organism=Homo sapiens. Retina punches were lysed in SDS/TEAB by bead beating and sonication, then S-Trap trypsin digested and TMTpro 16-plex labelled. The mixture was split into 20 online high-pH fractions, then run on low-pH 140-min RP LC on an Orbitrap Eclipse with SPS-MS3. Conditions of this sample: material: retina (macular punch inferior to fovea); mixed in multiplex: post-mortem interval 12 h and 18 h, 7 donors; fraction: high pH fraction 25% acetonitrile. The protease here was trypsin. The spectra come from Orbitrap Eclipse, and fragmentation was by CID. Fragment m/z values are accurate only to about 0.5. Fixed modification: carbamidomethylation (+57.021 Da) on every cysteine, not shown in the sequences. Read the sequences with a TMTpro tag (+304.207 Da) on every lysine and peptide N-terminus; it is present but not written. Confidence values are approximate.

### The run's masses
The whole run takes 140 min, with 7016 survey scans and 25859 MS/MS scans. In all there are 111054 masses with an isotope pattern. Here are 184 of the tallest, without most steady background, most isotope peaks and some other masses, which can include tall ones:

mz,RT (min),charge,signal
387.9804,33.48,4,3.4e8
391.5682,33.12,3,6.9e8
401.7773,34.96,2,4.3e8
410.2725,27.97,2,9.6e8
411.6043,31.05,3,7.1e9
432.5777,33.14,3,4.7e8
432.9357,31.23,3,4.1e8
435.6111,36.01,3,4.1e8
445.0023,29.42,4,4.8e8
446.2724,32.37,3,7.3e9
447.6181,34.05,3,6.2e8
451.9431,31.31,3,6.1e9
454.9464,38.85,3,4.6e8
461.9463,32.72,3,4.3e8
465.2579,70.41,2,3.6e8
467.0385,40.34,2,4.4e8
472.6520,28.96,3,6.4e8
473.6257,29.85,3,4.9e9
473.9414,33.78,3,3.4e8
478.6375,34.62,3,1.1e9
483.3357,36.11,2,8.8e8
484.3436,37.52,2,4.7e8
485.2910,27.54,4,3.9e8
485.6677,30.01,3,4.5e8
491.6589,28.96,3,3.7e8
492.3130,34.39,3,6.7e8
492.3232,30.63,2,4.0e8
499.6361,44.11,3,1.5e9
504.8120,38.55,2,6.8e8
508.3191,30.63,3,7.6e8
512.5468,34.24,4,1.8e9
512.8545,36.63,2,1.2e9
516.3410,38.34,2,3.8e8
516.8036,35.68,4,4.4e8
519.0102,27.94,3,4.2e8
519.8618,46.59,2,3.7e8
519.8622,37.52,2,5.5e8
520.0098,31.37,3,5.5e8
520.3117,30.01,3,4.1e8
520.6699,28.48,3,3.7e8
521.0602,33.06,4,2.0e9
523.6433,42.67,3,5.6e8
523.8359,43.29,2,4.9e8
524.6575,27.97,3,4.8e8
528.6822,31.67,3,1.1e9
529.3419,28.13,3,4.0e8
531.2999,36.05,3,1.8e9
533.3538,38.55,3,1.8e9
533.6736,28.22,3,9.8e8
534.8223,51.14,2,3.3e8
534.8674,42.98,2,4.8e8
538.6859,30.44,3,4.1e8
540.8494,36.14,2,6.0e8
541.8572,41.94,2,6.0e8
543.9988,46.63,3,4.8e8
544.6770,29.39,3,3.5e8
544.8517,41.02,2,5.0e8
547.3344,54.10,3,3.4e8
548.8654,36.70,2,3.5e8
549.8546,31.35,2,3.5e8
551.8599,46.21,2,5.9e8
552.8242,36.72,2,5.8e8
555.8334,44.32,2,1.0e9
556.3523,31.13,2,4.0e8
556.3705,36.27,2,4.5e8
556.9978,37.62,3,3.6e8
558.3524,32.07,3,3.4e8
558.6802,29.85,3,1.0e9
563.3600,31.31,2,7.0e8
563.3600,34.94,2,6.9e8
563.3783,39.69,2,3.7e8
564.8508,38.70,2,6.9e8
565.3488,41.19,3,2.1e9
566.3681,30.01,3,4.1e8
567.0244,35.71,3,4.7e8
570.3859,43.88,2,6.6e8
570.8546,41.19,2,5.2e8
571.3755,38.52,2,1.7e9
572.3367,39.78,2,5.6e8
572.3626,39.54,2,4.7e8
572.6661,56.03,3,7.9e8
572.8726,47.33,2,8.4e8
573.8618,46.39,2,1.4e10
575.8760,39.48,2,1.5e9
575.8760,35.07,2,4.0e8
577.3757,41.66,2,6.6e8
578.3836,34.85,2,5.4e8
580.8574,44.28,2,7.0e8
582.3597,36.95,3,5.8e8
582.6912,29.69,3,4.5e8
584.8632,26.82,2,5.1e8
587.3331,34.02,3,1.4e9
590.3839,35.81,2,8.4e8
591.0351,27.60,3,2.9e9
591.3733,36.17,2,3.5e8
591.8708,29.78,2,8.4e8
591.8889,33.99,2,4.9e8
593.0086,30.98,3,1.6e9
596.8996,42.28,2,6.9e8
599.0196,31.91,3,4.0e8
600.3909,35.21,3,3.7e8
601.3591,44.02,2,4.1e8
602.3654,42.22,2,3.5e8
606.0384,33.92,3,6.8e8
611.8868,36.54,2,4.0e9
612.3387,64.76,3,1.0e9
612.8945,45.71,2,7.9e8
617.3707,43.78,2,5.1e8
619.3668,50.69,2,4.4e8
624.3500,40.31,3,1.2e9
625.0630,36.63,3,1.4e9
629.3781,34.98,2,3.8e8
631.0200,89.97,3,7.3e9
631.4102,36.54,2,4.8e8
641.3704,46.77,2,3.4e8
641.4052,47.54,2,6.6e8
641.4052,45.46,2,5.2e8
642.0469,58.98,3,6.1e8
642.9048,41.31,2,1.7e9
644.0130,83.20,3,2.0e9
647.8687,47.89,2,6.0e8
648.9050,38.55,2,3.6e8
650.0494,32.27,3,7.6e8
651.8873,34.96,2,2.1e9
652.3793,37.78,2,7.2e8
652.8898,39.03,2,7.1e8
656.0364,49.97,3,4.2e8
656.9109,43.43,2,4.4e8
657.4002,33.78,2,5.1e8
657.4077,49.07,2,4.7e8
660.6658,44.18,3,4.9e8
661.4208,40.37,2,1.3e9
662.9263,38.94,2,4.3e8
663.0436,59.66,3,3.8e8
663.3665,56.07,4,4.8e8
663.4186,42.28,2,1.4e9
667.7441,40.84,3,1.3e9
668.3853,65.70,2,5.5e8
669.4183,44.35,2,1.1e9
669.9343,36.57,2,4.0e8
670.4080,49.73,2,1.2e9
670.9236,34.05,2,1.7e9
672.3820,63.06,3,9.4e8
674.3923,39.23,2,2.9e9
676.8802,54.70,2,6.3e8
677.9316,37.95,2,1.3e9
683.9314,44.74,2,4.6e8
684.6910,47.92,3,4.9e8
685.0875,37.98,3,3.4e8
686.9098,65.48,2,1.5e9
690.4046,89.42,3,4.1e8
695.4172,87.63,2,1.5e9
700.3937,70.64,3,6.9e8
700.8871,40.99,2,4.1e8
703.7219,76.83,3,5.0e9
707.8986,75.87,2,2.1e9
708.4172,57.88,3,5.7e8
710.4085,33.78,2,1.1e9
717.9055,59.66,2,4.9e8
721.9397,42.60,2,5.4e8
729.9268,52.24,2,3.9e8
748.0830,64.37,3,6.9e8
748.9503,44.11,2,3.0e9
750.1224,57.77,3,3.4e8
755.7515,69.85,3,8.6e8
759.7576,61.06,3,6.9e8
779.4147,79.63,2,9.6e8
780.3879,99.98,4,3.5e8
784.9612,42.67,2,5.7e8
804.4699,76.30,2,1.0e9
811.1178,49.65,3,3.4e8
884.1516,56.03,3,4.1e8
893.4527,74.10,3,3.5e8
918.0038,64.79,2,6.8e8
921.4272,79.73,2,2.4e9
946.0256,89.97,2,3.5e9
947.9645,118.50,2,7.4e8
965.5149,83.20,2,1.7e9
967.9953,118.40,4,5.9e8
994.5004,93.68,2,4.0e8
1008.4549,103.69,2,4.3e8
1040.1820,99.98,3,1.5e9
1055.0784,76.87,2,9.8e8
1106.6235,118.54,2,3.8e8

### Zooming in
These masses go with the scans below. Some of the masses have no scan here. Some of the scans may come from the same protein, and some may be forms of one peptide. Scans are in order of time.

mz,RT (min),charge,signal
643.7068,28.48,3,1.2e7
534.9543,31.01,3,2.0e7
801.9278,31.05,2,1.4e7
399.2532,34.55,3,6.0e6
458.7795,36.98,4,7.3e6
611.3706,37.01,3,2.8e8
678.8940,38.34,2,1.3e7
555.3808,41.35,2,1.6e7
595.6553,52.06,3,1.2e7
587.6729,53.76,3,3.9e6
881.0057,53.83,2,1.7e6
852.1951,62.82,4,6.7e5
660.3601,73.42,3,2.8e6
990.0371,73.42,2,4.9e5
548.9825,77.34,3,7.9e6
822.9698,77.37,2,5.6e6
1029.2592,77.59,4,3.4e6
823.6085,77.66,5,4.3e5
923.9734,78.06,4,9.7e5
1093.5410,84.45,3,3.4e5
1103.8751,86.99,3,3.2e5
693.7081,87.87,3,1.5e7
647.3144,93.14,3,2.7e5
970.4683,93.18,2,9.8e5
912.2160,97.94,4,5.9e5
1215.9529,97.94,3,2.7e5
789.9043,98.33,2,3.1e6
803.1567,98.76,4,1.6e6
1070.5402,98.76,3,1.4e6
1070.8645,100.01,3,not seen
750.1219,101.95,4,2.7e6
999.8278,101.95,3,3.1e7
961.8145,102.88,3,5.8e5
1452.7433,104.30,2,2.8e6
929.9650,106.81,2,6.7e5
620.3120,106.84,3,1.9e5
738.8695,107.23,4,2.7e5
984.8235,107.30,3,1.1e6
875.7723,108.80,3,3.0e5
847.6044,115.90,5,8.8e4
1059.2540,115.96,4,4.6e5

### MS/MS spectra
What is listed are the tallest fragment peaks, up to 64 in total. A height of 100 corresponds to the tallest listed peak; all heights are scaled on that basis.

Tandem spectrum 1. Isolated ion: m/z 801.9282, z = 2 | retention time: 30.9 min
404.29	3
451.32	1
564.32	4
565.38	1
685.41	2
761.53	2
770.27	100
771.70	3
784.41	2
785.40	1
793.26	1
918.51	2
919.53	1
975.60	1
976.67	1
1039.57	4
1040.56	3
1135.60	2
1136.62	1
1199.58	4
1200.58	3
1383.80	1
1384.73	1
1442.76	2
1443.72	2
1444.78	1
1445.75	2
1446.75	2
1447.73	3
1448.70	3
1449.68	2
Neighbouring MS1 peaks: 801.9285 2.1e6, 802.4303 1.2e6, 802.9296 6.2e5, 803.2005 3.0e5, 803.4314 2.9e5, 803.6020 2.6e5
Peak assignments:
- y1, 451.32
- y3, 685.41
- y6, 1039.57
- y7, 1199.58
- b1, 404.29
- b2, 564.32
- b5, 918.51
- b2 isotope, 565.38
- b5 isotope, 919.53
- y6 isotope, 1040.56
- y7 isotope, 1200.58
Hits:
1) VCPQESM[+15.9949]K 90%

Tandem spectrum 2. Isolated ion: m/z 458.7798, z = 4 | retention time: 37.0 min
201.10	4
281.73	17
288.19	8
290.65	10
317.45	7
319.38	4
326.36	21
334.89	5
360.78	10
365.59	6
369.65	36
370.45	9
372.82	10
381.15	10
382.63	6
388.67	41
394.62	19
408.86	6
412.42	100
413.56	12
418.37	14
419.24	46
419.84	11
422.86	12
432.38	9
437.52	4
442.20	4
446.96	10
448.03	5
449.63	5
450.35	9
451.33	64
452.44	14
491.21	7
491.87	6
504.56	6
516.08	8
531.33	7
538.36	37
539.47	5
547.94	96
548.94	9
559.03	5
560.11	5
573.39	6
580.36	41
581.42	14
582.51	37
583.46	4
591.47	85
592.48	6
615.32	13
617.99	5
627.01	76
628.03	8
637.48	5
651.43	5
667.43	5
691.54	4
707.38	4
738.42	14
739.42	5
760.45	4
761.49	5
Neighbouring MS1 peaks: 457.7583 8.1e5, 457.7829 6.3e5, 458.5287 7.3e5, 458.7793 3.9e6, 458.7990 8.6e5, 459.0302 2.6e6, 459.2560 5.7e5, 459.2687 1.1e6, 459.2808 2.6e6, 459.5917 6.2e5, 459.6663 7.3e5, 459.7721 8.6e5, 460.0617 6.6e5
Peak assignments:
- y1, 451.33
- y2, 580.36
- y2^2+, 290.65
- y3, 651.43
- y3^2+, 326.36
- y4, 738.42
- b4^2+, 547.94
- b5^2+, 591.47
- b6^2+, 627.01
- b7^2+, 691.54
- b5-H2O^2+, 582.51
- y4^2+ or b1^2+, 369.65
- y1 isotope, 452.44
- y2 isotope, 581.42
- y4 isotope, 739.42
Hits:
1) KDEISAEK 95%

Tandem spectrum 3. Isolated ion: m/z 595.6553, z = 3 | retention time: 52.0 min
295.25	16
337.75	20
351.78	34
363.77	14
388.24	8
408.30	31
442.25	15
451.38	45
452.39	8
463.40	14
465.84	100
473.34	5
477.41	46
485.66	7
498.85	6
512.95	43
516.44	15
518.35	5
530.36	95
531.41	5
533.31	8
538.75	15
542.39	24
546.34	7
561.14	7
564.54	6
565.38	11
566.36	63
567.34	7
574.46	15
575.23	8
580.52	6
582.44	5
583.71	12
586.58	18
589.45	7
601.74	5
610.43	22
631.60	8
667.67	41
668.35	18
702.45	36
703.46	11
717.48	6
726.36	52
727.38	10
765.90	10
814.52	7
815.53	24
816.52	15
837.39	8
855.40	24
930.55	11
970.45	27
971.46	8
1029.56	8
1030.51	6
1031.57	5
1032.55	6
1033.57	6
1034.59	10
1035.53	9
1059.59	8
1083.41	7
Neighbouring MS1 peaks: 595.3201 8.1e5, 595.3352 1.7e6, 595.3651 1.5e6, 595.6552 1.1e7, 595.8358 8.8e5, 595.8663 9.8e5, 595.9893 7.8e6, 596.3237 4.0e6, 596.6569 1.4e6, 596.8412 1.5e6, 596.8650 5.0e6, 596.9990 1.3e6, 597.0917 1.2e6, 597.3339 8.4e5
Peak assignments:
- y1, 451.38
- y2, 566.36
- y3, 726.36
- y3^2+, 363.77
- y4, 855.40
- y5, 970.45
- y5^2+, 485.66
- y6, 1083.41
- y6^2+, 542.39
- b1, 442.25
- b2, 589.45
- b2^2+, 295.25
- b3, 702.45
- b3^2+, 351.78
- b4, 815.53
- b4^2+, 408.30
- b5, 930.55
- b5^2+, 465.84
- b6, 1059.59
- b6^2+, 530.36
- b7^2+, 610.43
- b8^2+, 667.67
- y4-H2O, 837.39
- y6-H2O^2+, 533.31
- y1 isotope, 452.39
- y2 isotope, 567.34
- b3 isotope, 703.46
- y3 isotope, 727.38
- b4 isotope, 816.52
- y5 isotope, 971.46
Hits:
1) HFILDECDK 99%

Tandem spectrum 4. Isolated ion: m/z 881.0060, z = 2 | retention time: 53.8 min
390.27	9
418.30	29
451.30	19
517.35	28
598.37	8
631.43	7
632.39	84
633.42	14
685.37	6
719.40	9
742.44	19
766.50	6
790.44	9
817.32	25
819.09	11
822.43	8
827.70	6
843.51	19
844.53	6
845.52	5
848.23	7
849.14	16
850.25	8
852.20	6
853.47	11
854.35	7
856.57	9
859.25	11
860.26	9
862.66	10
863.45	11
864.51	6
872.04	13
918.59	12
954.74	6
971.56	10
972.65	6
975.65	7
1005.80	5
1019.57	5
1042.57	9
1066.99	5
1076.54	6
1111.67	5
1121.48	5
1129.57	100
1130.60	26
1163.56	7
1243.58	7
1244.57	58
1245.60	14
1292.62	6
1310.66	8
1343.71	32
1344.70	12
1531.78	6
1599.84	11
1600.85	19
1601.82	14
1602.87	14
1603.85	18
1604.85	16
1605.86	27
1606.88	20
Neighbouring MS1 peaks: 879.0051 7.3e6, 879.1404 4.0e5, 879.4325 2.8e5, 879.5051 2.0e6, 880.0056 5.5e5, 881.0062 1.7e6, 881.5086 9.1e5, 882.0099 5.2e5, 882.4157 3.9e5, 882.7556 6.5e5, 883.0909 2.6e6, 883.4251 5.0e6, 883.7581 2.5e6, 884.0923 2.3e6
Peak assignments:
- y1, 451.30
- y2, 598.37
- y3, 685.37
- y4, 742.44
- y5, 843.51
- y6, 971.56
- y7, 1042.57
- y8, 1129.57
- y9, 1244.57
- y10, 1343.71
- b1, 418.30
- b2, 517.35
- b3, 632.39
- b4, 719.40
- b5, 790.44
- b6, 918.59
- b7, 1019.57
- b8, 1076.54
- b9, 1163.56
- b10, 1310.66
- y8-H2O, 1111.67
- b10-H2O, 1292.62
- a1, 390.27
- precursor-H2O^2+, 872.04
- b3 isotope, 633.42
- y5 isotope, 844.53
- y6 isotope, 972.65
- y8 isotope, 1130.60
- y9 isotope, 1245.60
- y10 isotope, 1344.70
Hits:
1) IVN[+0.9840]SAQTGSFK 99%

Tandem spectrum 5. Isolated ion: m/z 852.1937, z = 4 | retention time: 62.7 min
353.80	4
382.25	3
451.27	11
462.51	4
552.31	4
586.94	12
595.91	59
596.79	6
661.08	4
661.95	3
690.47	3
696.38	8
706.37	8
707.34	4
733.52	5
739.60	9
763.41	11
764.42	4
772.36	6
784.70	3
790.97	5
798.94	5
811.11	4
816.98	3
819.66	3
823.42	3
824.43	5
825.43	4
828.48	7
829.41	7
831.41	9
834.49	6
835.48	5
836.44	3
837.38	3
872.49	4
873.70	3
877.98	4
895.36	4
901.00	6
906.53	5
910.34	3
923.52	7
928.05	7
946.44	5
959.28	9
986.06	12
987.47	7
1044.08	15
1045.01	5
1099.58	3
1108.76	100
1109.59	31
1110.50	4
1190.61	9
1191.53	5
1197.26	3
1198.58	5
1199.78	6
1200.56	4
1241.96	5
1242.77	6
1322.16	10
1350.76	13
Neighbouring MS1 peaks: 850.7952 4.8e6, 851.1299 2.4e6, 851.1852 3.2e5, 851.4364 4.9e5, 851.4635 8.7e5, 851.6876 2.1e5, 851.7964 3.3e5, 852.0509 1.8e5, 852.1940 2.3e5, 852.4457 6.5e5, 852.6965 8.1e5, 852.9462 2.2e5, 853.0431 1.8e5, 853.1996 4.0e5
Peak assignments:
- y1, 451.27
- y2, 552.31
- y4, 706.37
- y5, 763.41
- y6, 923.52
- y9, 1190.61
- y9^2+, 595.91
- b12^2+, 959.28
- b13^2+, 987.47
- b14^2+, 1044.08
- b15^2+, 1108.76
- b19^2+, 1322.16
- b20^2+, 1350.76
- y9-H2O^2+, 586.94
- y4 isotope, 707.34
- y5 isotope, 764.42
- y9 isotope, 1191.53
Hits:
1) CKPGYDSQGSLDGLEPGLCGPGTK 90%

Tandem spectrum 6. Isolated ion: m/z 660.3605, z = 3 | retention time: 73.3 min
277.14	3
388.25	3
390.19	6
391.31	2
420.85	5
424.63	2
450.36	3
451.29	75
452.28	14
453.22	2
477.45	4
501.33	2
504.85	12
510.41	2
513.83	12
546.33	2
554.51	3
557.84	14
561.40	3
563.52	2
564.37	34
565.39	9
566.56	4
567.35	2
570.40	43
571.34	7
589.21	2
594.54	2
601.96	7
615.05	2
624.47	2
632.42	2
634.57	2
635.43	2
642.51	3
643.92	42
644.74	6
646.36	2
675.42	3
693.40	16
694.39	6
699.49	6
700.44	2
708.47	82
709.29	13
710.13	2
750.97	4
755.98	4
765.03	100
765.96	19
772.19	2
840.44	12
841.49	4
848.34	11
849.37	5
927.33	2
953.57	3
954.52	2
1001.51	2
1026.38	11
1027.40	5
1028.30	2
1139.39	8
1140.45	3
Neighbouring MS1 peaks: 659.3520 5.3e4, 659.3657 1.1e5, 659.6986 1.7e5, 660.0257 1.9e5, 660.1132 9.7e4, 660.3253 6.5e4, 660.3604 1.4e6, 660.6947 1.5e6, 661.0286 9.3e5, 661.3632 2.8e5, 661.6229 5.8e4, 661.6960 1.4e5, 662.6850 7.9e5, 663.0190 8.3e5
Peak assignments:
- y1, 451.29
- y2, 564.37
- y3, 693.40
- y4, 840.44
- y4^2+, 420.85
- y5, 953.57
- b6, 927.33
- b7, 1026.38
- b7^2+, 513.83
- b8, 1139.39
- b8^2+, 570.40
- b9^2+, 643.92
- b10^2+, 708.47
- b11^2+, 765.03
- y2-H2O, 546.33
- y3-H2O, 675.42
- b7-H2O^2+, 504.85
- y1 isotope, 452.28
- y2 isotope, 565.39
- y3 isotope, 694.39
- y4 isotope, 841.49
- y5 isotope, 954.52
- b7 isotope, 1027.40
- b8 isotope, 1140.45
Hits:
1) DM[+15.9949]DSGTVLFEIK 99%

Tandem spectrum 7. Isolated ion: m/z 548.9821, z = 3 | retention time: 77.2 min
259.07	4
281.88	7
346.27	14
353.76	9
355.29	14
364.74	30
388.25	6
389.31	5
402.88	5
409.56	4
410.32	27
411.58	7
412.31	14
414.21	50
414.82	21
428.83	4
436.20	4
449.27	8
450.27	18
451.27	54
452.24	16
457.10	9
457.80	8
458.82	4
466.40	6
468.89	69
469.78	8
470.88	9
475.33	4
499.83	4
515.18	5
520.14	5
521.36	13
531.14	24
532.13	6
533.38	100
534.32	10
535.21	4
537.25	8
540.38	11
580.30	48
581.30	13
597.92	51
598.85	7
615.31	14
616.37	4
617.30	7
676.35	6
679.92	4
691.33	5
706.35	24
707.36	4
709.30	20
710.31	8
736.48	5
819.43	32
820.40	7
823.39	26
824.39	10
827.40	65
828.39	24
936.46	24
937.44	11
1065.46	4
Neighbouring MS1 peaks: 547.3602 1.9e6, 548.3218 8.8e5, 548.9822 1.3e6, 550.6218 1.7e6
Peak assignments:
- y1, 451.27
- y2, 580.30
- y3, 709.30
- y3^2+, 355.29
- b3, 676.35
- b4, 823.39
- b4^2+, 412.31
- b5, 936.46
- b5^2+, 468.89
- b6, 1065.46
- b6^2+, 533.38
- b7^2+, 597.92
- y3-H2O, 691.33
- y1 isotope, 452.24
- y2 isotope, 581.30
- y3 isotope, 710.31
- b4 isotope, 824.39
- b5 isotope, 937.44
Hits:
1) IEEFLEEK 99%

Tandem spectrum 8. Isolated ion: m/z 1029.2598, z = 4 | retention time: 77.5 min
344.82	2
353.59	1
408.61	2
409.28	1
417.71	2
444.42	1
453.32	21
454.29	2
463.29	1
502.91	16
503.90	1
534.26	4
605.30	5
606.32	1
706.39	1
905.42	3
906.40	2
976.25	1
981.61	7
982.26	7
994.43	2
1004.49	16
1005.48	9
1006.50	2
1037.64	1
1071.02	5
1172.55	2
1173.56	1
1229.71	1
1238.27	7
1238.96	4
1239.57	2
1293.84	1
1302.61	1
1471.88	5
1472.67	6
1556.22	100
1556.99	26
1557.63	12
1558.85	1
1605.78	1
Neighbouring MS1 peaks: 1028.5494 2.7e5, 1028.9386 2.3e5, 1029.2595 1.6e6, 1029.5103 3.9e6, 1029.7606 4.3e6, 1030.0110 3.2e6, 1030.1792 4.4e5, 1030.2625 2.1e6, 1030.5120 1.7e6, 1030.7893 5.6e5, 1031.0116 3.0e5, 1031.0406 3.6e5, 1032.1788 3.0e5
Peak assignments:
- y20^2+, 1238.27
- y24^2+, 1471.88
- y24^3+, 981.61
- y26^2+, 1556.22
- b3, 534.26
- b4, 605.30
- b7, 905.42
- b7^2+, 453.32
- b8, 1004.49
- b8^2+, 502.91
- b10, 1172.55
- b4 isotope, 606.32
- b7 isotope, 906.40
- b8 isotope, 1005.48
- b10 isotope, 1173.56
Hits:
1) SAAATQAVPAPNQQPEVFCNQIFINNEWHDAVSR 90%

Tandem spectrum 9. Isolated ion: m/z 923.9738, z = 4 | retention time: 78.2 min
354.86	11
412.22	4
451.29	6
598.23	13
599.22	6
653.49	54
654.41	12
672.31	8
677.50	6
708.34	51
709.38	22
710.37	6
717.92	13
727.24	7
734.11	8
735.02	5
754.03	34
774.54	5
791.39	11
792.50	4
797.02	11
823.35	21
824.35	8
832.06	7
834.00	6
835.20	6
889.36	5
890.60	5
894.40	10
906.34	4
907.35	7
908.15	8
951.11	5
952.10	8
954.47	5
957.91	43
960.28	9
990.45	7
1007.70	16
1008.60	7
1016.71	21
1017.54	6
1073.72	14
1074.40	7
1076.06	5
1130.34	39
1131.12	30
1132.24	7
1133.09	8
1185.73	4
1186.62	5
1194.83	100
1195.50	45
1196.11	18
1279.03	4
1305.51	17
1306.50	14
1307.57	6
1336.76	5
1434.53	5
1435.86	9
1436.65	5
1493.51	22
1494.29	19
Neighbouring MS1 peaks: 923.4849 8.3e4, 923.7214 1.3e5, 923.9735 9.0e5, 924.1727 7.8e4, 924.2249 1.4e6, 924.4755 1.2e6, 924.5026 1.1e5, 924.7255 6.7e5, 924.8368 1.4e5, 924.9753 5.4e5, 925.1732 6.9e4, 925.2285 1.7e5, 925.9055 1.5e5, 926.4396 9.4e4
Peak assignments:
- y1, 451.29
- y3, 708.34
- y3^2+, 354.86
- y4, 823.35
- y4^2+, 412.22
- y5, 894.40
- y9, 1305.51
- y9^2+, 653.49
- y10, 1434.53
- y10^2+, 717.92
- y11^2+, 774.54
- b10^2+, 677.50
- b11^2+, 734.11
- b12^2+, 791.39
- b15^2+, 960.28
- b16^2+, 1016.71
- b17^2+, 1073.72
- b18^2+, 1130.34
- b19^2+, 1194.83
- b24^2+, 1435.86
- b25^2+, 1493.51
- b15-H2O^2+, 951.11
- b16-H2O^2+, 1007.70
- b19-H2O^2+, 1185.73
- y3 isotope, 709.38
- y4 isotope, 824.35
- y9 isotope, 1306.50
Hits:
1) SAAAQQLHLEIDSYSLNIEPADQADPCK 99%

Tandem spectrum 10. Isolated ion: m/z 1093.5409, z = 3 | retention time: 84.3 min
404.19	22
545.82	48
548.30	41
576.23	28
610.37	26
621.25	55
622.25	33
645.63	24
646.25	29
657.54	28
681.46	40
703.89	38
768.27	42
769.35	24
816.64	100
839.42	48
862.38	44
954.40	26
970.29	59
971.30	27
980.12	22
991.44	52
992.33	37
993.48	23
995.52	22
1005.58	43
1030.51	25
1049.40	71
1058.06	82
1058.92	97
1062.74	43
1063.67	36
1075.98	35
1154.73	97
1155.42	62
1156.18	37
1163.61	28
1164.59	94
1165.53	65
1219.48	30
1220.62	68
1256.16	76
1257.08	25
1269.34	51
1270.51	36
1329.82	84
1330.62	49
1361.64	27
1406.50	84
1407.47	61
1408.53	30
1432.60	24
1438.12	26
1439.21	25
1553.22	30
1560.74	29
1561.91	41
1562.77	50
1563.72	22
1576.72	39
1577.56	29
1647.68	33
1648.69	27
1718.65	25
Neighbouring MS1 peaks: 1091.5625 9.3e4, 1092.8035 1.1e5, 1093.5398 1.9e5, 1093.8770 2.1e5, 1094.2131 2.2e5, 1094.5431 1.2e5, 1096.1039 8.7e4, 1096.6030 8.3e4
Peak assignments:
- y5, 621.25
- y6, 768.27
- y7, 839.42
- y8, 970.29
- y11, 1269.34
- y12, 1406.50
- y12^2+, 703.89
- y14, 1576.72
- y15, 1647.68
- y16, 1718.65
- y20^2+, 1030.51
- y28^2+, 1438.12
- b1, 404.19
- b3, 576.23
- b6, 862.38
- b7, 991.44
- b9, 1219.48
- b11, 1361.64
- b12, 1432.60
- b13, 1560.74
- b14^2+, 816.64
- b18^2+, 1005.58
- b21^2+, 1155.42
- b22^2+, 1220.62
- b23^2+, 1256.16
- b24^2+, 1329.82
- b28^2+, 1553.22
- a3, 548.30
- b9^2+ or y17-H2O^3+, 610.37
- y6 isotope, 769.35
- y8 isotope, 971.30
- b7 isotope, 992.33
- y11 isotope, 1270.51
- y12 isotope, 1407.47
- y14 isotope, 1577.56
- y15 isotope, 1648.69
Hits:
1) VTAGNDEVEAAAQAAGIHDAIMAFPEGYR 99%

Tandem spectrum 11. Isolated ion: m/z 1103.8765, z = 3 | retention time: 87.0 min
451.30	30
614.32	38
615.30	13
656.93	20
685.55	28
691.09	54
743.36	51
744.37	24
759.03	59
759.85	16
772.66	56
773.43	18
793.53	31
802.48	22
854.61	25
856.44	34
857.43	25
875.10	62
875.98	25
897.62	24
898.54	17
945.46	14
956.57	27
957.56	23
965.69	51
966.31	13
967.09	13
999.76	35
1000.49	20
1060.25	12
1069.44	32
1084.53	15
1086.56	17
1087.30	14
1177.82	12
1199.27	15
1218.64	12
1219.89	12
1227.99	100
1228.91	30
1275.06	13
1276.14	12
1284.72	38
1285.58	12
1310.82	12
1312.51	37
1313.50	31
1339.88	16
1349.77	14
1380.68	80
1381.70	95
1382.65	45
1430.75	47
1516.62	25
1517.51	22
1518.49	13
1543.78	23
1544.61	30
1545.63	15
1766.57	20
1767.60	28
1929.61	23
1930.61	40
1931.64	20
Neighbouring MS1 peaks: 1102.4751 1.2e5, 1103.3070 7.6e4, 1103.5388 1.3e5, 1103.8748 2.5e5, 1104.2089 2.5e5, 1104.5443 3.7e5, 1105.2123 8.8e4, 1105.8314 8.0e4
Peak assignments:
- y1, 451.30
- y2, 614.32
- y3, 743.36
- y4, 856.44
- y9, 1380.68
- y9^2+, 691.09
- y10, 1543.78
- y10^2+, 772.66
- y12^2+, 897.62
- y14^2+, 999.76
- y17^2+, 1177.82
- b7, 1084.53
- b9, 1312.51
- b9^2+, 656.93
- b11, 1516.62
- b11^2+, 759.03
- b12^2+, 802.48
- b14^2+, 965.69
- b19^2+, 1227.99
- b12-H2O^2+, 793.53
- b13-H2O^2+, 875.10
- b19-H2O^2+, 1218.64
- b20-H2O^2+, 1275.06
- b14-H2O^2+ or b6, 956.57
- y2 isotope, 615.30
- y3 isotope, 744.37
- b9 isotope, 1313.50
- b11 isotope, 1517.51
Hits:
1) SCETSSQDLGFSYYPAENLIEYK 99%

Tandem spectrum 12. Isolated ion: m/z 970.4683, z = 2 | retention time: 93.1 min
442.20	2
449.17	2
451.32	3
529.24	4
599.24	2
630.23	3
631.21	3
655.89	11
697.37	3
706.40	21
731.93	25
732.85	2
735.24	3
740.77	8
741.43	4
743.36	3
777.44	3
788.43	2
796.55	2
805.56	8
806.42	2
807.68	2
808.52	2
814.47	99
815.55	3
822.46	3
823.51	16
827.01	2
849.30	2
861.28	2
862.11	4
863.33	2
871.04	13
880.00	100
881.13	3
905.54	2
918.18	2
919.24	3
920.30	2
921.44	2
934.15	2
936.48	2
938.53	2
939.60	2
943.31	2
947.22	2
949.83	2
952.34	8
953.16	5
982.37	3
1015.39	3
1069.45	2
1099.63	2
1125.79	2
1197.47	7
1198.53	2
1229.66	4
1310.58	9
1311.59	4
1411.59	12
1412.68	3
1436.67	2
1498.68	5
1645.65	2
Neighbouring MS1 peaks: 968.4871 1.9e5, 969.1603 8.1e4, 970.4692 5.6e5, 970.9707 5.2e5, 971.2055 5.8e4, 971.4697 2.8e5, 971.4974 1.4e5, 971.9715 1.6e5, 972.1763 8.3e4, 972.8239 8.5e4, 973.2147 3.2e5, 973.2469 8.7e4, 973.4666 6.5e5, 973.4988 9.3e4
Peak assignments:
- y3, 442.20
- y4, 529.24
- y5, 630.23
- y6, 743.36
- b4, 735.24
- b5, 822.46
- b6, 982.37
- b7, 1069.45
- b8, 1197.47
- b9, 1310.58
- b10, 1411.59
- b11, 1498.68
- b8 isotope, 1198.53
- b9 isotope, 1311.59
- b10 isotope, 1412.68
Hits:
1) SLDDSCSQLTSFLY 90%

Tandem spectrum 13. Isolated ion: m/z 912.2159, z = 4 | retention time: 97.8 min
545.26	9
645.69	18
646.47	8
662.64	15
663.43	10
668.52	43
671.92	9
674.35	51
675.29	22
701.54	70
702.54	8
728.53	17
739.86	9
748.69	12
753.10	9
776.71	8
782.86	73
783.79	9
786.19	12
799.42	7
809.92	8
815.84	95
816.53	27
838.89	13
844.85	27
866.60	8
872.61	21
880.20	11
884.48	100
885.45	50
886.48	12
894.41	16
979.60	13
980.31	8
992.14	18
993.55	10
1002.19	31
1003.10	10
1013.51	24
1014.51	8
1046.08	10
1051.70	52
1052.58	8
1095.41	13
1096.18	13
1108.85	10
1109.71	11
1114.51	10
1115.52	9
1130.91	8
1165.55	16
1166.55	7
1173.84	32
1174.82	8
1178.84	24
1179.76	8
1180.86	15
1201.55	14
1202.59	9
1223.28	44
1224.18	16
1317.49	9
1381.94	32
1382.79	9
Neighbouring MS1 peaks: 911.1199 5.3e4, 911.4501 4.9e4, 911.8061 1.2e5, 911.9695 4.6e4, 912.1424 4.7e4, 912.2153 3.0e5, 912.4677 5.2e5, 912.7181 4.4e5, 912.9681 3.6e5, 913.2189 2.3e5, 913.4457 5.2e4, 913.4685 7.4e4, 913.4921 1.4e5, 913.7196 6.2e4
Peak assignments:
- y5, 674.35
- y7, 884.48
- y8, 1013.51
- y9, 1114.51
- y10, 1201.55
- y16^2+, 1096.18
- b7, 993.55
- b13^2+, 1002.19
- b14^2+, 1051.70
- b16^2+, 1173.84
- b17^2+, 1223.28
- b19^2+, 1317.49
- b20^2+, 1381.94
- y5 isotope, 675.29
- y7 isotope, 885.45
- y8 isotope, 1014.51
- y9 isotope, 1115.52
- y10 isotope, 1202.59
Hits:
1) TSNTDGIDSFLDKVDEVSTEPIPESWR 99%

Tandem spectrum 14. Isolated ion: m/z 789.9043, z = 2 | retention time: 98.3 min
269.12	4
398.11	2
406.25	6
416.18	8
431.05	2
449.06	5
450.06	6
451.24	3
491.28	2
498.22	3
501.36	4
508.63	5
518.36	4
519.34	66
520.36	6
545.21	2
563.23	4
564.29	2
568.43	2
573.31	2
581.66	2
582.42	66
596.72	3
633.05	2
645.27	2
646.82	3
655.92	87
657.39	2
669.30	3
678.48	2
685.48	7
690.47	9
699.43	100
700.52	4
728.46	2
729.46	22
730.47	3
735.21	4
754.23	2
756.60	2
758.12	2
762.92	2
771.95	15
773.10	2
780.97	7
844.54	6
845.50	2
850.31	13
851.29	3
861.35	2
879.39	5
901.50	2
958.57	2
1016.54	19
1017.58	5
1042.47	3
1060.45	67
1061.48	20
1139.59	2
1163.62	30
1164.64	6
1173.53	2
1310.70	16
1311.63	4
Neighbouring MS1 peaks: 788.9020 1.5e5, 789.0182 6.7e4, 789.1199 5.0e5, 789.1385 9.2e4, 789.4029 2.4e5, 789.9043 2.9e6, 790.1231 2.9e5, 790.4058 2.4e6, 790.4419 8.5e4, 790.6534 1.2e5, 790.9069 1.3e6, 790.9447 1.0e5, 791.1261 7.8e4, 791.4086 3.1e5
Peak assignments:
- y2, 269.12
- y3, 416.18
- y4, 563.23
- y6, 735.21
- y7, 850.31
- y9, 1060.45
- y10, 1173.53
- b1, 406.25
- b2, 519.34
- b4, 729.46
- b5, 844.54
- b6, 901.50
- b7, 1016.54
- b8, 1163.62
- b9, 1310.70
- y3-H2O, 398.11
- y9-H2O, 1042.47
- b2-H2O, 501.36
- precursor-H2O^2+, 780.97
- b2 isotope, 520.36
- b4 isotope, 730.47
- b5 isotope, 845.50
- y7 isotope, 851.29
- b7 isotope, 1017.58
- y9 isotope, 1061.48
- b8 isotope, 1164.64
- b9 isotope, 1311.63
Hits:
1) TIPIDGDFFSY 99%

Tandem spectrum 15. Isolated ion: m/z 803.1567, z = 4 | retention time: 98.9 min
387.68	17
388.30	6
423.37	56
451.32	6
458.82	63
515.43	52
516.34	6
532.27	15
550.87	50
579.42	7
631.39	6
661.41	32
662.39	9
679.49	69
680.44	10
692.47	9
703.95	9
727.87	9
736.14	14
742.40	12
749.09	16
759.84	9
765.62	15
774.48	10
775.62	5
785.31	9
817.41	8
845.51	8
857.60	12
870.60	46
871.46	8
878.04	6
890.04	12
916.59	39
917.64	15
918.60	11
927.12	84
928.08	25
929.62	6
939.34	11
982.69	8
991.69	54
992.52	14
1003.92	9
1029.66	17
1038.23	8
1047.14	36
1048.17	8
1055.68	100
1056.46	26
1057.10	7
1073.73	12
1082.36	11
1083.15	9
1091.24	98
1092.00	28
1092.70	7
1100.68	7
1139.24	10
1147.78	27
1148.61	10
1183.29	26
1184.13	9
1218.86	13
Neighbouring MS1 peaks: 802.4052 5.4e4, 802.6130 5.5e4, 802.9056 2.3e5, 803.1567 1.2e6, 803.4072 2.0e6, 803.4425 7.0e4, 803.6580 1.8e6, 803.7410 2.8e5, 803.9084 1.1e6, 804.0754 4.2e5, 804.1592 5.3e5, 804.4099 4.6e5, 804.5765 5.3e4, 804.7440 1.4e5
Peak assignments:
- y11^2+, 692.47
- y12^2+, 749.09
- y14^2+, 870.60
- y15^2+, 927.12
- y16^2+, 991.69
- y17^2+, 1055.68
- y18^2+, 1091.24
- y18^3+, 727.87
- y19^2+, 1147.78
- y19^3+, 765.62
- y21^2+, 1218.86
- b3, 661.41
- b4, 774.48
- b5, 845.51
- b6, 916.59
- b7, 1029.66
- b8, 1100.68
- b13^2+, 857.60
- y16-H2O^2+, 982.69
- b2-H2O or b7^2+, 515.43
- y20^2+ or b18-H2O^2+, 1183.29
- b3 isotope, 662.39
- b4 isotope, 775.62
- b6 isotope, 917.64
Hits:
1) VEQIAAIAQELNELDYYDSHNVNTR 99%

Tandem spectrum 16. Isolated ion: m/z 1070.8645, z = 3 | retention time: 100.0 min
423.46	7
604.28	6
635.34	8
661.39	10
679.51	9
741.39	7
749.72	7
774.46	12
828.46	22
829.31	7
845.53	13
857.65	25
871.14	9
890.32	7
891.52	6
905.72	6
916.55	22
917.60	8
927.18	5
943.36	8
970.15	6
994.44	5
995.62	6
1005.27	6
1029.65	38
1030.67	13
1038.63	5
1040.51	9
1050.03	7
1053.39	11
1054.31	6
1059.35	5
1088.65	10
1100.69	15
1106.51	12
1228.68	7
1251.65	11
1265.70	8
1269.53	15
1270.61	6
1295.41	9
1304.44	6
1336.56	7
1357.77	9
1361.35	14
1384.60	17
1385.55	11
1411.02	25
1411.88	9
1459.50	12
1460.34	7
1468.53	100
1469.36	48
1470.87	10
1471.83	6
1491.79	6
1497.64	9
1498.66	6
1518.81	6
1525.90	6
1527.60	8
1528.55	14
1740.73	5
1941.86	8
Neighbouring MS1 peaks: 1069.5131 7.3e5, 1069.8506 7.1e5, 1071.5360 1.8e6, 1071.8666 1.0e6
Against scan 15, this peptide measures about 0.97 Da heavier. The peaks in common include scan 15's b3, b4, b5, b6, b7, b8 and b13^2+.
Peak assignments:
- y5, 604.28
- y6, 741.39
- y7, 828.46
- y8, 943.36
- y9, 1106.51
- y10, 1269.53
- y10^2+, 635.34
- y11, 1384.60
- y12, 1497.64
- y14, 1740.73
- y14^2+, 871.14
- b3, 661.39
- b4, 774.46
- b5, 845.53
- b6, 916.55
- b7, 1029.65
- b8, 1100.69
- b9, 1228.68
- b10, 1357.77
- b10^2+, 679.51
- b11, 1470.87
- b13^2+, 857.65
- b16^2+, 1053.39
- b20^2+, 1304.44
- b21^2+, 1361.35
- b22^2+, 1411.02
- b23^2+, 1468.53
- b24^2+, 1518.81
- y10-H2O, 1251.65
- b20-H2O^2+, 1295.41
- b23-H2O^2+, 1459.50
- y7 isotope, 829.31
- b6 isotope, 917.60
- b7 isotope, 1030.67
- y10 isotope, 1270.61
- y11 isotope, 1385.55
- b11 isotope, 1471.83
- y12 isotope, 1498.66
Hits:
1) VEQIAAIAQELNELDYYDSHNVN[+0.9840]TR 80%
2) VEQIAAIAQELNELDYYDSHN[+0.9840]VNTR 15%

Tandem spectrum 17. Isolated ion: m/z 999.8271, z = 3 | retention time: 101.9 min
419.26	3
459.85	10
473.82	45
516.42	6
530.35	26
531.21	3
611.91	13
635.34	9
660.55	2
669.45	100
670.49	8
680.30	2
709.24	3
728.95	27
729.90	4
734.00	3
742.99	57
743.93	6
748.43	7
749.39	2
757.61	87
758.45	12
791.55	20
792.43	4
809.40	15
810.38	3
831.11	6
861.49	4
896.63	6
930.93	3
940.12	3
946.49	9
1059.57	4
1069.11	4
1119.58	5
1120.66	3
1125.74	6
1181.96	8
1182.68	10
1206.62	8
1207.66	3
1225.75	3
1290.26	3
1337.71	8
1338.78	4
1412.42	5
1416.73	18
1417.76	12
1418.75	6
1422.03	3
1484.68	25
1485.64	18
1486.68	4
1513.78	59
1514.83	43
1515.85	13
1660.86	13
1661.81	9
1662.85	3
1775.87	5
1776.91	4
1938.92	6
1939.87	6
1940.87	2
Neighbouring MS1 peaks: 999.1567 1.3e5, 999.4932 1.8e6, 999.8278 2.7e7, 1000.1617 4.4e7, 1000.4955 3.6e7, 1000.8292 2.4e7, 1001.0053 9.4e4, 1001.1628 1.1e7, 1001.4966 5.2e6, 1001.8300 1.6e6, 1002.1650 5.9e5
Peak assignments:
- y5, 635.34
- y6, 748.43
- y7, 861.49
- y9, 1119.58
- y10, 1206.62
- y11^2+, 660.55
- y12, 1416.73
- y13, 1513.78
- y13^2+, 757.61
- y14, 1660.86
- y15, 1775.87
- y16, 1938.92
- b3, 680.30
- b4, 809.40
- b5, 946.49
- b5^2+, 473.82
- b6, 1059.57
- b7^2+, 611.91
- b8, 1337.71
- b8^2+, 669.45
- b9, 1484.68
- b9^2+, 742.99
- b10^2+, 791.55
- b12^2+, 896.63
- b13^2+, 940.12
- b15^2+, 1069.11
- b16^2+, 1125.74
- b17^2+, 1181.96
- b18^2+, 1225.75
- b21^2+, 1412.42
- b13-H2O^2+, 930.93
- b6^2+ or y4-H2O, 530.35
- y6 isotope, 749.39
- b4 isotope, 810.38
- y9 isotope, 1120.66
- y10 isotope, 1207.66
- b8 isotope, 1338.78
- y12 isotope, 1417.76
- b9 isotope, 1485.64
- y13 isotope, 1514.83
- y14 isotope, 1661.81
- y15 isotope, 1776.91
- y16 isotope, 1939.87
Hits:
1) NTCEHIYDFPPLSEELISEMIR 99%

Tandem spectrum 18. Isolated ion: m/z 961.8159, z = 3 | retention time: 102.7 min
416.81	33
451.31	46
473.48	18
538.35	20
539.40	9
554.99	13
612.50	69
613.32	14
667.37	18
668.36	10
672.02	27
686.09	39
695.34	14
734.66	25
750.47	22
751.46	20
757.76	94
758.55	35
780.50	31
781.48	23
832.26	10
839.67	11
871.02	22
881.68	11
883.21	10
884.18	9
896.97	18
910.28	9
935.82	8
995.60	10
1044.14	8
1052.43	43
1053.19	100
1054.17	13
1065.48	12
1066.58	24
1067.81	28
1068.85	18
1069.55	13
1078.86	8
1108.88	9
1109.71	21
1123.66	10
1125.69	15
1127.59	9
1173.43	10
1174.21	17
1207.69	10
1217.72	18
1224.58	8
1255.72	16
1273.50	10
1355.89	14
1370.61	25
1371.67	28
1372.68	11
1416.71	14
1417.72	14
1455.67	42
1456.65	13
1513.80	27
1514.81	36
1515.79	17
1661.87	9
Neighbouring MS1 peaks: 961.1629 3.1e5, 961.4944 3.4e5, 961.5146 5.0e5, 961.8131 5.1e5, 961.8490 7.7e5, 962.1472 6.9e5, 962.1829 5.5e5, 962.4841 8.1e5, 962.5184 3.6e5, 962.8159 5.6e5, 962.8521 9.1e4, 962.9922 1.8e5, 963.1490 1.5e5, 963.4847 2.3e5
Relative to scan 17, this peptide measures about 114.03 Da lighter. The peaks in common include scan 17's y12, y13 and y13^2+. Shifted by that mass, divided by the ion's charge: scan 17's b4 to 695.34 (b3 here), b5 to 832.26 (b4 here), b5^2+ to 416.81 (b4^2+ here), b7^2+ to 554.99 (b6^2+ here), b8^2+ to 612.50 (b7^2+ here).
Peak assignments:
- y12, 1416.71
- y13, 1513.80
- y13^2+, 757.76
- b3, 695.34
- b4, 832.26
- b4^2+, 416.81
- b5^2+, 473.48
- b6^2+, 554.99
- b7^2+, 612.50
- b8, 1370.61
- b8^2+, 686.09
- b9^2+, 734.66
- b11^2+, 839.67
- b12^2+, 883.21
- a2, 538.35
- a3, 667.37
- y12 isotope, 1417.72
Hits:
1) TCEHIYDFPPLSEELISEMIR 99%

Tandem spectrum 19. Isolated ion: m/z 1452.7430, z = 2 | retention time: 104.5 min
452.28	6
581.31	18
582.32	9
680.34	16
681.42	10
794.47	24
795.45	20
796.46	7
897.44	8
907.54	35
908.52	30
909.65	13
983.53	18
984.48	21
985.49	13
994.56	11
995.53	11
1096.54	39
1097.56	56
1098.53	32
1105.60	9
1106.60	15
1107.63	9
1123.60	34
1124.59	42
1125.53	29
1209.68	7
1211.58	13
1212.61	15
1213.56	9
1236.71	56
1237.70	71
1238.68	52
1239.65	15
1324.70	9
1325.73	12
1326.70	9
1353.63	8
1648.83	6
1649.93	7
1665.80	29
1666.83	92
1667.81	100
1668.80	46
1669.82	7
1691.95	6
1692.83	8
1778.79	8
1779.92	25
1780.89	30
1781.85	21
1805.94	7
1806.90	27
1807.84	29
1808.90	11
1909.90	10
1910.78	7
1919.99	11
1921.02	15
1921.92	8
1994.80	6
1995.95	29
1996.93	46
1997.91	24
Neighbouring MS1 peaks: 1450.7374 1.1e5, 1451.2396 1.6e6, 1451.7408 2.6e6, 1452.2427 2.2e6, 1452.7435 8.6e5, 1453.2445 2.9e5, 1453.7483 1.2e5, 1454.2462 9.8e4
Peak assignments:
- y8, 983.53
- y9, 1096.54
- y10, 1211.58
- y11, 1324.70
- y14, 1665.80
- y15, 1778.79
- b1, 452.28
- b2, 581.31
- b3, 680.34
- b4, 794.47
- b5, 907.54
- b6, 994.56
- b7, 1123.60
- b8, 1236.71
- b13, 1805.94
- y14-NH3, 1648.83
- b7-H2O, 1105.60
- b7-NH3, 1106.60
- b3 isotope, 681.42
- b7-NH3 isotope, 1107.63
- y14-NH3 isotope, 1649.93
Hits:
1) FEVNISELPDEIDISSYIEQTR at M+3 80%
2) FEVN[+0.9840]ISELPDEIDISSYIEQTR at M+2 10%
3) FEVNISELPDEIDISSYIEQ[+0.9840]TR at M+2 10%

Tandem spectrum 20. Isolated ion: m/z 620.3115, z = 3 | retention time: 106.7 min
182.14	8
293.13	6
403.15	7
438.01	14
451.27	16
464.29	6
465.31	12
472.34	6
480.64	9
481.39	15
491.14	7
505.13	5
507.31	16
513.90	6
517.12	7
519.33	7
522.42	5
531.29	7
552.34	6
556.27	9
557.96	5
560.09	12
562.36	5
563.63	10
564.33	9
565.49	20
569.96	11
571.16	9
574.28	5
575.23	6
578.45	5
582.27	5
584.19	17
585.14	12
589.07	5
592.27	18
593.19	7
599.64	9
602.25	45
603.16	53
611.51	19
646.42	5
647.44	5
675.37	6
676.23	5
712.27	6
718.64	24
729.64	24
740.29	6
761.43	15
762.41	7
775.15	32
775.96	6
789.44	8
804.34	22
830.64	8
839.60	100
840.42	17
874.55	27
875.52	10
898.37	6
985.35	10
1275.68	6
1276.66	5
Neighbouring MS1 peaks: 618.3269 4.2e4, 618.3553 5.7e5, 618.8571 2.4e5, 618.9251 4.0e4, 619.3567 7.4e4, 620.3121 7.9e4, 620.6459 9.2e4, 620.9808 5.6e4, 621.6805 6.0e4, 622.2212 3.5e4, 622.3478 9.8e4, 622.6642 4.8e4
Peak assignments:
- y1, 182.14
- y4, 584.19
- y5, 712.27
- y6, 898.37
- y7, 985.35
- b3, 646.42
- b4, 761.43
- b5, 874.55
- b5^2+, 438.01
- b6^2+, 481.39
- b7^2+, 574.28
- b8, 1275.68
- b9^2+, 718.64
- b10^2+, 775.15
- b11^2+, 839.60
- y2-H2O, 293.13
- b6-H2O^2+, 472.34
- b7-H2O^2+, 565.49
- b11-H2O^2+, 830.64
- b4 isotope, 762.41
- b5 isotope, 875.52
- b8 isotope, 1276.66
Hits:
1) LDIDISWQCLEY 90%

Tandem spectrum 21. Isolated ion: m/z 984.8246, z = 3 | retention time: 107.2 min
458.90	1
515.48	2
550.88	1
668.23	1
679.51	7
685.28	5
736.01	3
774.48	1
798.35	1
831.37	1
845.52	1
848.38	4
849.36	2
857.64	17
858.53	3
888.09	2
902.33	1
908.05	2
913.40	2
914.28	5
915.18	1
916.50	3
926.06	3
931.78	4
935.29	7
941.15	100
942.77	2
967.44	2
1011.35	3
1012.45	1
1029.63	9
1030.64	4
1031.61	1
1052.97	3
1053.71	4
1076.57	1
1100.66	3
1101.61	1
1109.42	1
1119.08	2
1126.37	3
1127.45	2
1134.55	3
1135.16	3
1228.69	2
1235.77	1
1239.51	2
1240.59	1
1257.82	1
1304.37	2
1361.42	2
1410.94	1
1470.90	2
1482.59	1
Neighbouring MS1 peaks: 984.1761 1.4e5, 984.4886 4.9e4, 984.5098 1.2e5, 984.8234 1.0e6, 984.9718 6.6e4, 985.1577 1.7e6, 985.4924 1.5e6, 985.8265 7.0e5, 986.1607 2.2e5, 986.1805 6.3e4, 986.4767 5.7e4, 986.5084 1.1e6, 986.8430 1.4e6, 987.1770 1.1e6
Relative to scan 15, this peptide measures about 257.15 Da lighter. Shared peaks include scan 15's b6, b7, b8 and b13^2+.
Peak assignments:
- y6, 685.28
- y7, 848.38
- y8, 1011.35
- y9, 1126.37
- y10, 1239.51
- y12, 1482.59
- b6, 916.50
- b7, 1029.63
- b8, 1100.66
- b10^2+, 679.51
- b11^2+, 736.01
- b13^2+, 857.64
- b14^2+, 914.28
- b16^2+, 1052.97
- b17^2+, 1134.55
- b22^3+, 941.15
- y7 isotope, 849.36
- y8 isotope, 1012.45
- b7 isotope, 1030.64
- b8 isotope, 1101.61
- y9 isotope, 1127.45
- y10 isotope, 1240.59
Hits:
1) VEQIAAIAQELNELDYYDSHNVN 99%

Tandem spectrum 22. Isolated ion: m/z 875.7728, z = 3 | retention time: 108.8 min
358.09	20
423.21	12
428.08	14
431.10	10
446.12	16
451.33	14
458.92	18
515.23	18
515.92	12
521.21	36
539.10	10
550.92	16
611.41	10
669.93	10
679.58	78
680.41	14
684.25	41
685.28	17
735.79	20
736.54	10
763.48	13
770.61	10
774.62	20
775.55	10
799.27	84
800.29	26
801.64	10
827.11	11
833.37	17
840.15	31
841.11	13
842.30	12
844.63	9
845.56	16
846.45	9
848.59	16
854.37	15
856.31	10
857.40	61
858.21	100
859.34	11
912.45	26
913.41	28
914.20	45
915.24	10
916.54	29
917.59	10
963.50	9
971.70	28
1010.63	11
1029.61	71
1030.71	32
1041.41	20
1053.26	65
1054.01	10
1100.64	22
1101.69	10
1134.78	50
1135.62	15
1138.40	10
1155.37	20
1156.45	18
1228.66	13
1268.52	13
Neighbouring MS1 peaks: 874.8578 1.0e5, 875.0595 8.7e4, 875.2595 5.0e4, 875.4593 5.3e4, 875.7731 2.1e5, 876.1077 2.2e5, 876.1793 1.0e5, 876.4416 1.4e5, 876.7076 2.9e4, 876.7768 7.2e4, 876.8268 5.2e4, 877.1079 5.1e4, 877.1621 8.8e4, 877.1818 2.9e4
Relative to scan 21, the neutral mass is about 327.16 Da lighter. Shared peaks include that scan's b6, b7, b8, b10^2+, b13^2+, b14^2+, b16^2+ and b17^2+. Shifted by that mass: that scan's y6 to 358.09 (y3 here), y7 to 521.21 (y4 here), y8 to 684.25 (y5 here), y9 to 799.27 (y6 here), y10 to 912.45 (y7 here).
Peak assignments:
- y3, 358.09
- y4, 521.21
- y5, 684.25
- y6, 799.27
- y7, 912.45
- y8, 1041.41
- y9, 1155.37
- y10, 1268.52
- y12^2+, 763.48
- b5, 845.56
- b6, 916.54
- b7, 1029.61
- b8, 1100.64
- b9, 1228.66
- b10^2+, 679.58
- b13^2+, 857.40
- b14^2+, 914.20
- b15^2+, 971.70
- b16^2+, 1053.26
- b17^2+, 1134.78
- y9-NH3, 1138.40
- b13-H2O^2+, 848.59
- y5 isotope, 685.28
- y6 isotope, 800.29
- b5 isotope, 846.45
- b6 isotope, 917.59
- b7 isotope, 1030.71
- b8 isotope, 1101.69
Hits:
1) VEQIAAIAQELNELDYYDSH 99%

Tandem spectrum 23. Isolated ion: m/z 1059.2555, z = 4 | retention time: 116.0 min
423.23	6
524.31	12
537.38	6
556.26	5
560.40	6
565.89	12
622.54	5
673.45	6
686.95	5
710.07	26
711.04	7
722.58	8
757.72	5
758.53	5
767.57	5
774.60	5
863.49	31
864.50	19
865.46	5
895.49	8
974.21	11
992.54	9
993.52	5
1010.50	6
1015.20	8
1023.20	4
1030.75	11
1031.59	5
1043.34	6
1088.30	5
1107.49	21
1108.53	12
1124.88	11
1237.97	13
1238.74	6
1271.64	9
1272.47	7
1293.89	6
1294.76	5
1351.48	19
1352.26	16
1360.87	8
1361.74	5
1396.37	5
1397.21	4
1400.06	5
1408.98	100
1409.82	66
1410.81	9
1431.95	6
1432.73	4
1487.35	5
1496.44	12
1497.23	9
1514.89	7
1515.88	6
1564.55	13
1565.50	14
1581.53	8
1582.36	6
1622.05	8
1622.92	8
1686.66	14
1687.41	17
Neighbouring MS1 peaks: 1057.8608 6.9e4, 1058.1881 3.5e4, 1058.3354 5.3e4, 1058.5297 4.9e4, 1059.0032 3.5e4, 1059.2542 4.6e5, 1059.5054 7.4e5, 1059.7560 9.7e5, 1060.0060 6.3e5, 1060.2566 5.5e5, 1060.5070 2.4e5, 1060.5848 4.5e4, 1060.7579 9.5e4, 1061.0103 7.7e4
Peak assignments:
- y4, 423.23
- y5, 524.31
- y8, 863.49
- y9, 992.54
- y10, 1107.49
- y13^2+, 710.07
- y14^2+, 767.57
- y19^2+, 1088.30
- y21^2+, 1237.97
- y23^2+, 1360.87
- y24^2+, 1396.37
- y25^2+, 1431.95
- y26^2+, 1496.44
- y28^2+, 1581.53
- b3, 560.40
- b4, 673.45
- b5, 774.60
- b9^2+, 565.89
- b12^2+, 722.58
- b16^2+, 974.21
- b17^2+, 1030.75
- b21^2+, 1293.89
- b22^2+, 1351.48
- b23^2+, 1408.98
- b26^2+, 1564.55
- b27^2+, 1622.05
- b28^2+, 1686.66
- y26-H2O^2+, 1487.35
- y8 isotope, 864.50
- y9 isotope, 993.52
- y10 isotope, 1108.53
Hits:
1) ALALTGNQGIEAAMDWLMEHEDDPDVDEPLETPLGH 99%

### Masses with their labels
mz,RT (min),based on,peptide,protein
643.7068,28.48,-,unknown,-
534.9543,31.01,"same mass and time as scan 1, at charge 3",VCPQESM[+15.9949]K,IMPG1
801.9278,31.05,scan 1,VCPQESM[+15.9949]K,IMPG1
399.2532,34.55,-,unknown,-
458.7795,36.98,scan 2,KDEISAEK,IMPG1
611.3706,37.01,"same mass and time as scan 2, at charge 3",KDEISAEK,IMPG1
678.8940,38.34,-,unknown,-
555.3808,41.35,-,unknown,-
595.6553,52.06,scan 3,HFILDECDK,DDX39B
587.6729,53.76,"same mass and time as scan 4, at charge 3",IVN[+0.9840]SAQTGSFK,ATP5MG
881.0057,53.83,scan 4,IVN[+0.9840]SAQTGSFK,ATP5MG
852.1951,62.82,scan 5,CKPGYDSQGSLDGLEPGLCGPGTK,IMPG1
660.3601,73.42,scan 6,DM[+15.9949]DSGTVLFEIK,UNC119
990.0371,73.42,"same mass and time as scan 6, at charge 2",DM[+15.9949]DSGTVLFEIK,UNC119
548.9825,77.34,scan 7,IEEFLEEK,CLIC6
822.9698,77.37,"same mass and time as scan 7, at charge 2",IEEFLEEK,CLIC6
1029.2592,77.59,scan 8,SAAATQAVPAPNQQPEVFCNQIFINNEWHDAVSR,ALDH2
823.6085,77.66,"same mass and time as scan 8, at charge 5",SAAATQAVPAPNQQPEVFCNQIFINNEWHDAVSR,ALDH2
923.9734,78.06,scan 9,SAAAQQLHLEIDSYSLNIEPADQADPCK,IMPG1
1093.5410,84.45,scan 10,VTAGNDEVEAAAQAAGIHDAIMAFPEGYR,ABCB6
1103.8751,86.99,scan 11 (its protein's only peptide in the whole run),SCETSSQDLGFSYYPAENLIEYK,PHF10 (rests on one peptide)
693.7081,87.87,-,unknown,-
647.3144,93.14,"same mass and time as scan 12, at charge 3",SLDDSCSQLTSFLY,GYS1
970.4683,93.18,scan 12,SLDDSCSQLTSFLY,GYS1
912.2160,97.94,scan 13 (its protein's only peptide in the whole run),TSNTDGIDSFLDKVDEVSTEPIPESWR,SLC27A2 (rests on one peptide)
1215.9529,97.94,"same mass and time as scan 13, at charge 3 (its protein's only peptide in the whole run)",TSNTDGIDSFLDKVDEVSTEPIPESWR,SLC27A2 (rests on one peptide)
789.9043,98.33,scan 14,TIPIDGDFFSY,ALDH2
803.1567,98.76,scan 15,VEQIAAIAQELNELDYYDSHNVNTR,ACTN4
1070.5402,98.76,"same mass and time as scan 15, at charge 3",VEQIAAIAQELNELDYYDSHNVNTR,ACTN4
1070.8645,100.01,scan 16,VEQIAAIAQELNELDYYDSHNVN[+0.9840]TR (site uncertain),ACTN4
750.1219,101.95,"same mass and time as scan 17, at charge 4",NTCEHIYDFPPLSEELISEMIR,UNC119
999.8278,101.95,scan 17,NTCEHIYDFPPLSEELISEMIR,UNC119
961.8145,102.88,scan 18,TCEHIYDFPPLSEELISEMIR,UNC119
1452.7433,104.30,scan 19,FEVNISELPDEIDISSYIEQTR at M+3 (uncertain),DDX39B
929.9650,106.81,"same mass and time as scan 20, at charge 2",LDIDISWQCLEY,ALDH9A1
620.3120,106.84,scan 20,LDIDISWQCLEY,ALDH9A1
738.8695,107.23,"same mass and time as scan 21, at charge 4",VEQIAAIAQELNELDYYDSHNVN,ACTN4
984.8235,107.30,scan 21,VEQIAAIAQELNELDYYDSHNVN,ACTN4
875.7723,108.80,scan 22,VEQIAAIAQELNELDYYDSH,ACTN4
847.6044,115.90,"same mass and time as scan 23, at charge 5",ALALTGNQGIEAAMDWLMEHEDDPDVDEPLETPLGH,UBXN1
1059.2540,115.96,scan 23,ALALTGNQGIEAAMDWLMEHEDDPDVDEPLETPLGH,UBXN1

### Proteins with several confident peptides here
- Scans 1, 2, 5 and 9: 4 peptides of Interphotoreceptor matrix proteoglycan 1 (IMPG1, Q17R60). These scans cover residues 80-87, 167-174, 662-689 and 712-735 of its 797 residues.
- Scans 3 and 19: 2 peptides of Spliceosome RNA helicase DDX39B (DDX39B, Q13838). These scans cover residues 192-200 and 407-428 of its 428 residues.
- Scans 6, 17 and 18: 3 peptides of Protein unc-119 homolog A (UNC119, Q13432). These scans cover residues 95-106 and 188-209 of its 240 residues.
- Scans 8 and 14: 2 peptides of Aldehyde dehydrogenase, mitochondrial (ALDH2, P05091). These scans cover residues 18-51 and 160-170 of its 517 residues.
- Scans 15, 16, 21 and 22: 3 peptides of Alpha-actinin-4 (ACTN4, O43707). These scans cover residues 470-494 of its 911 residues.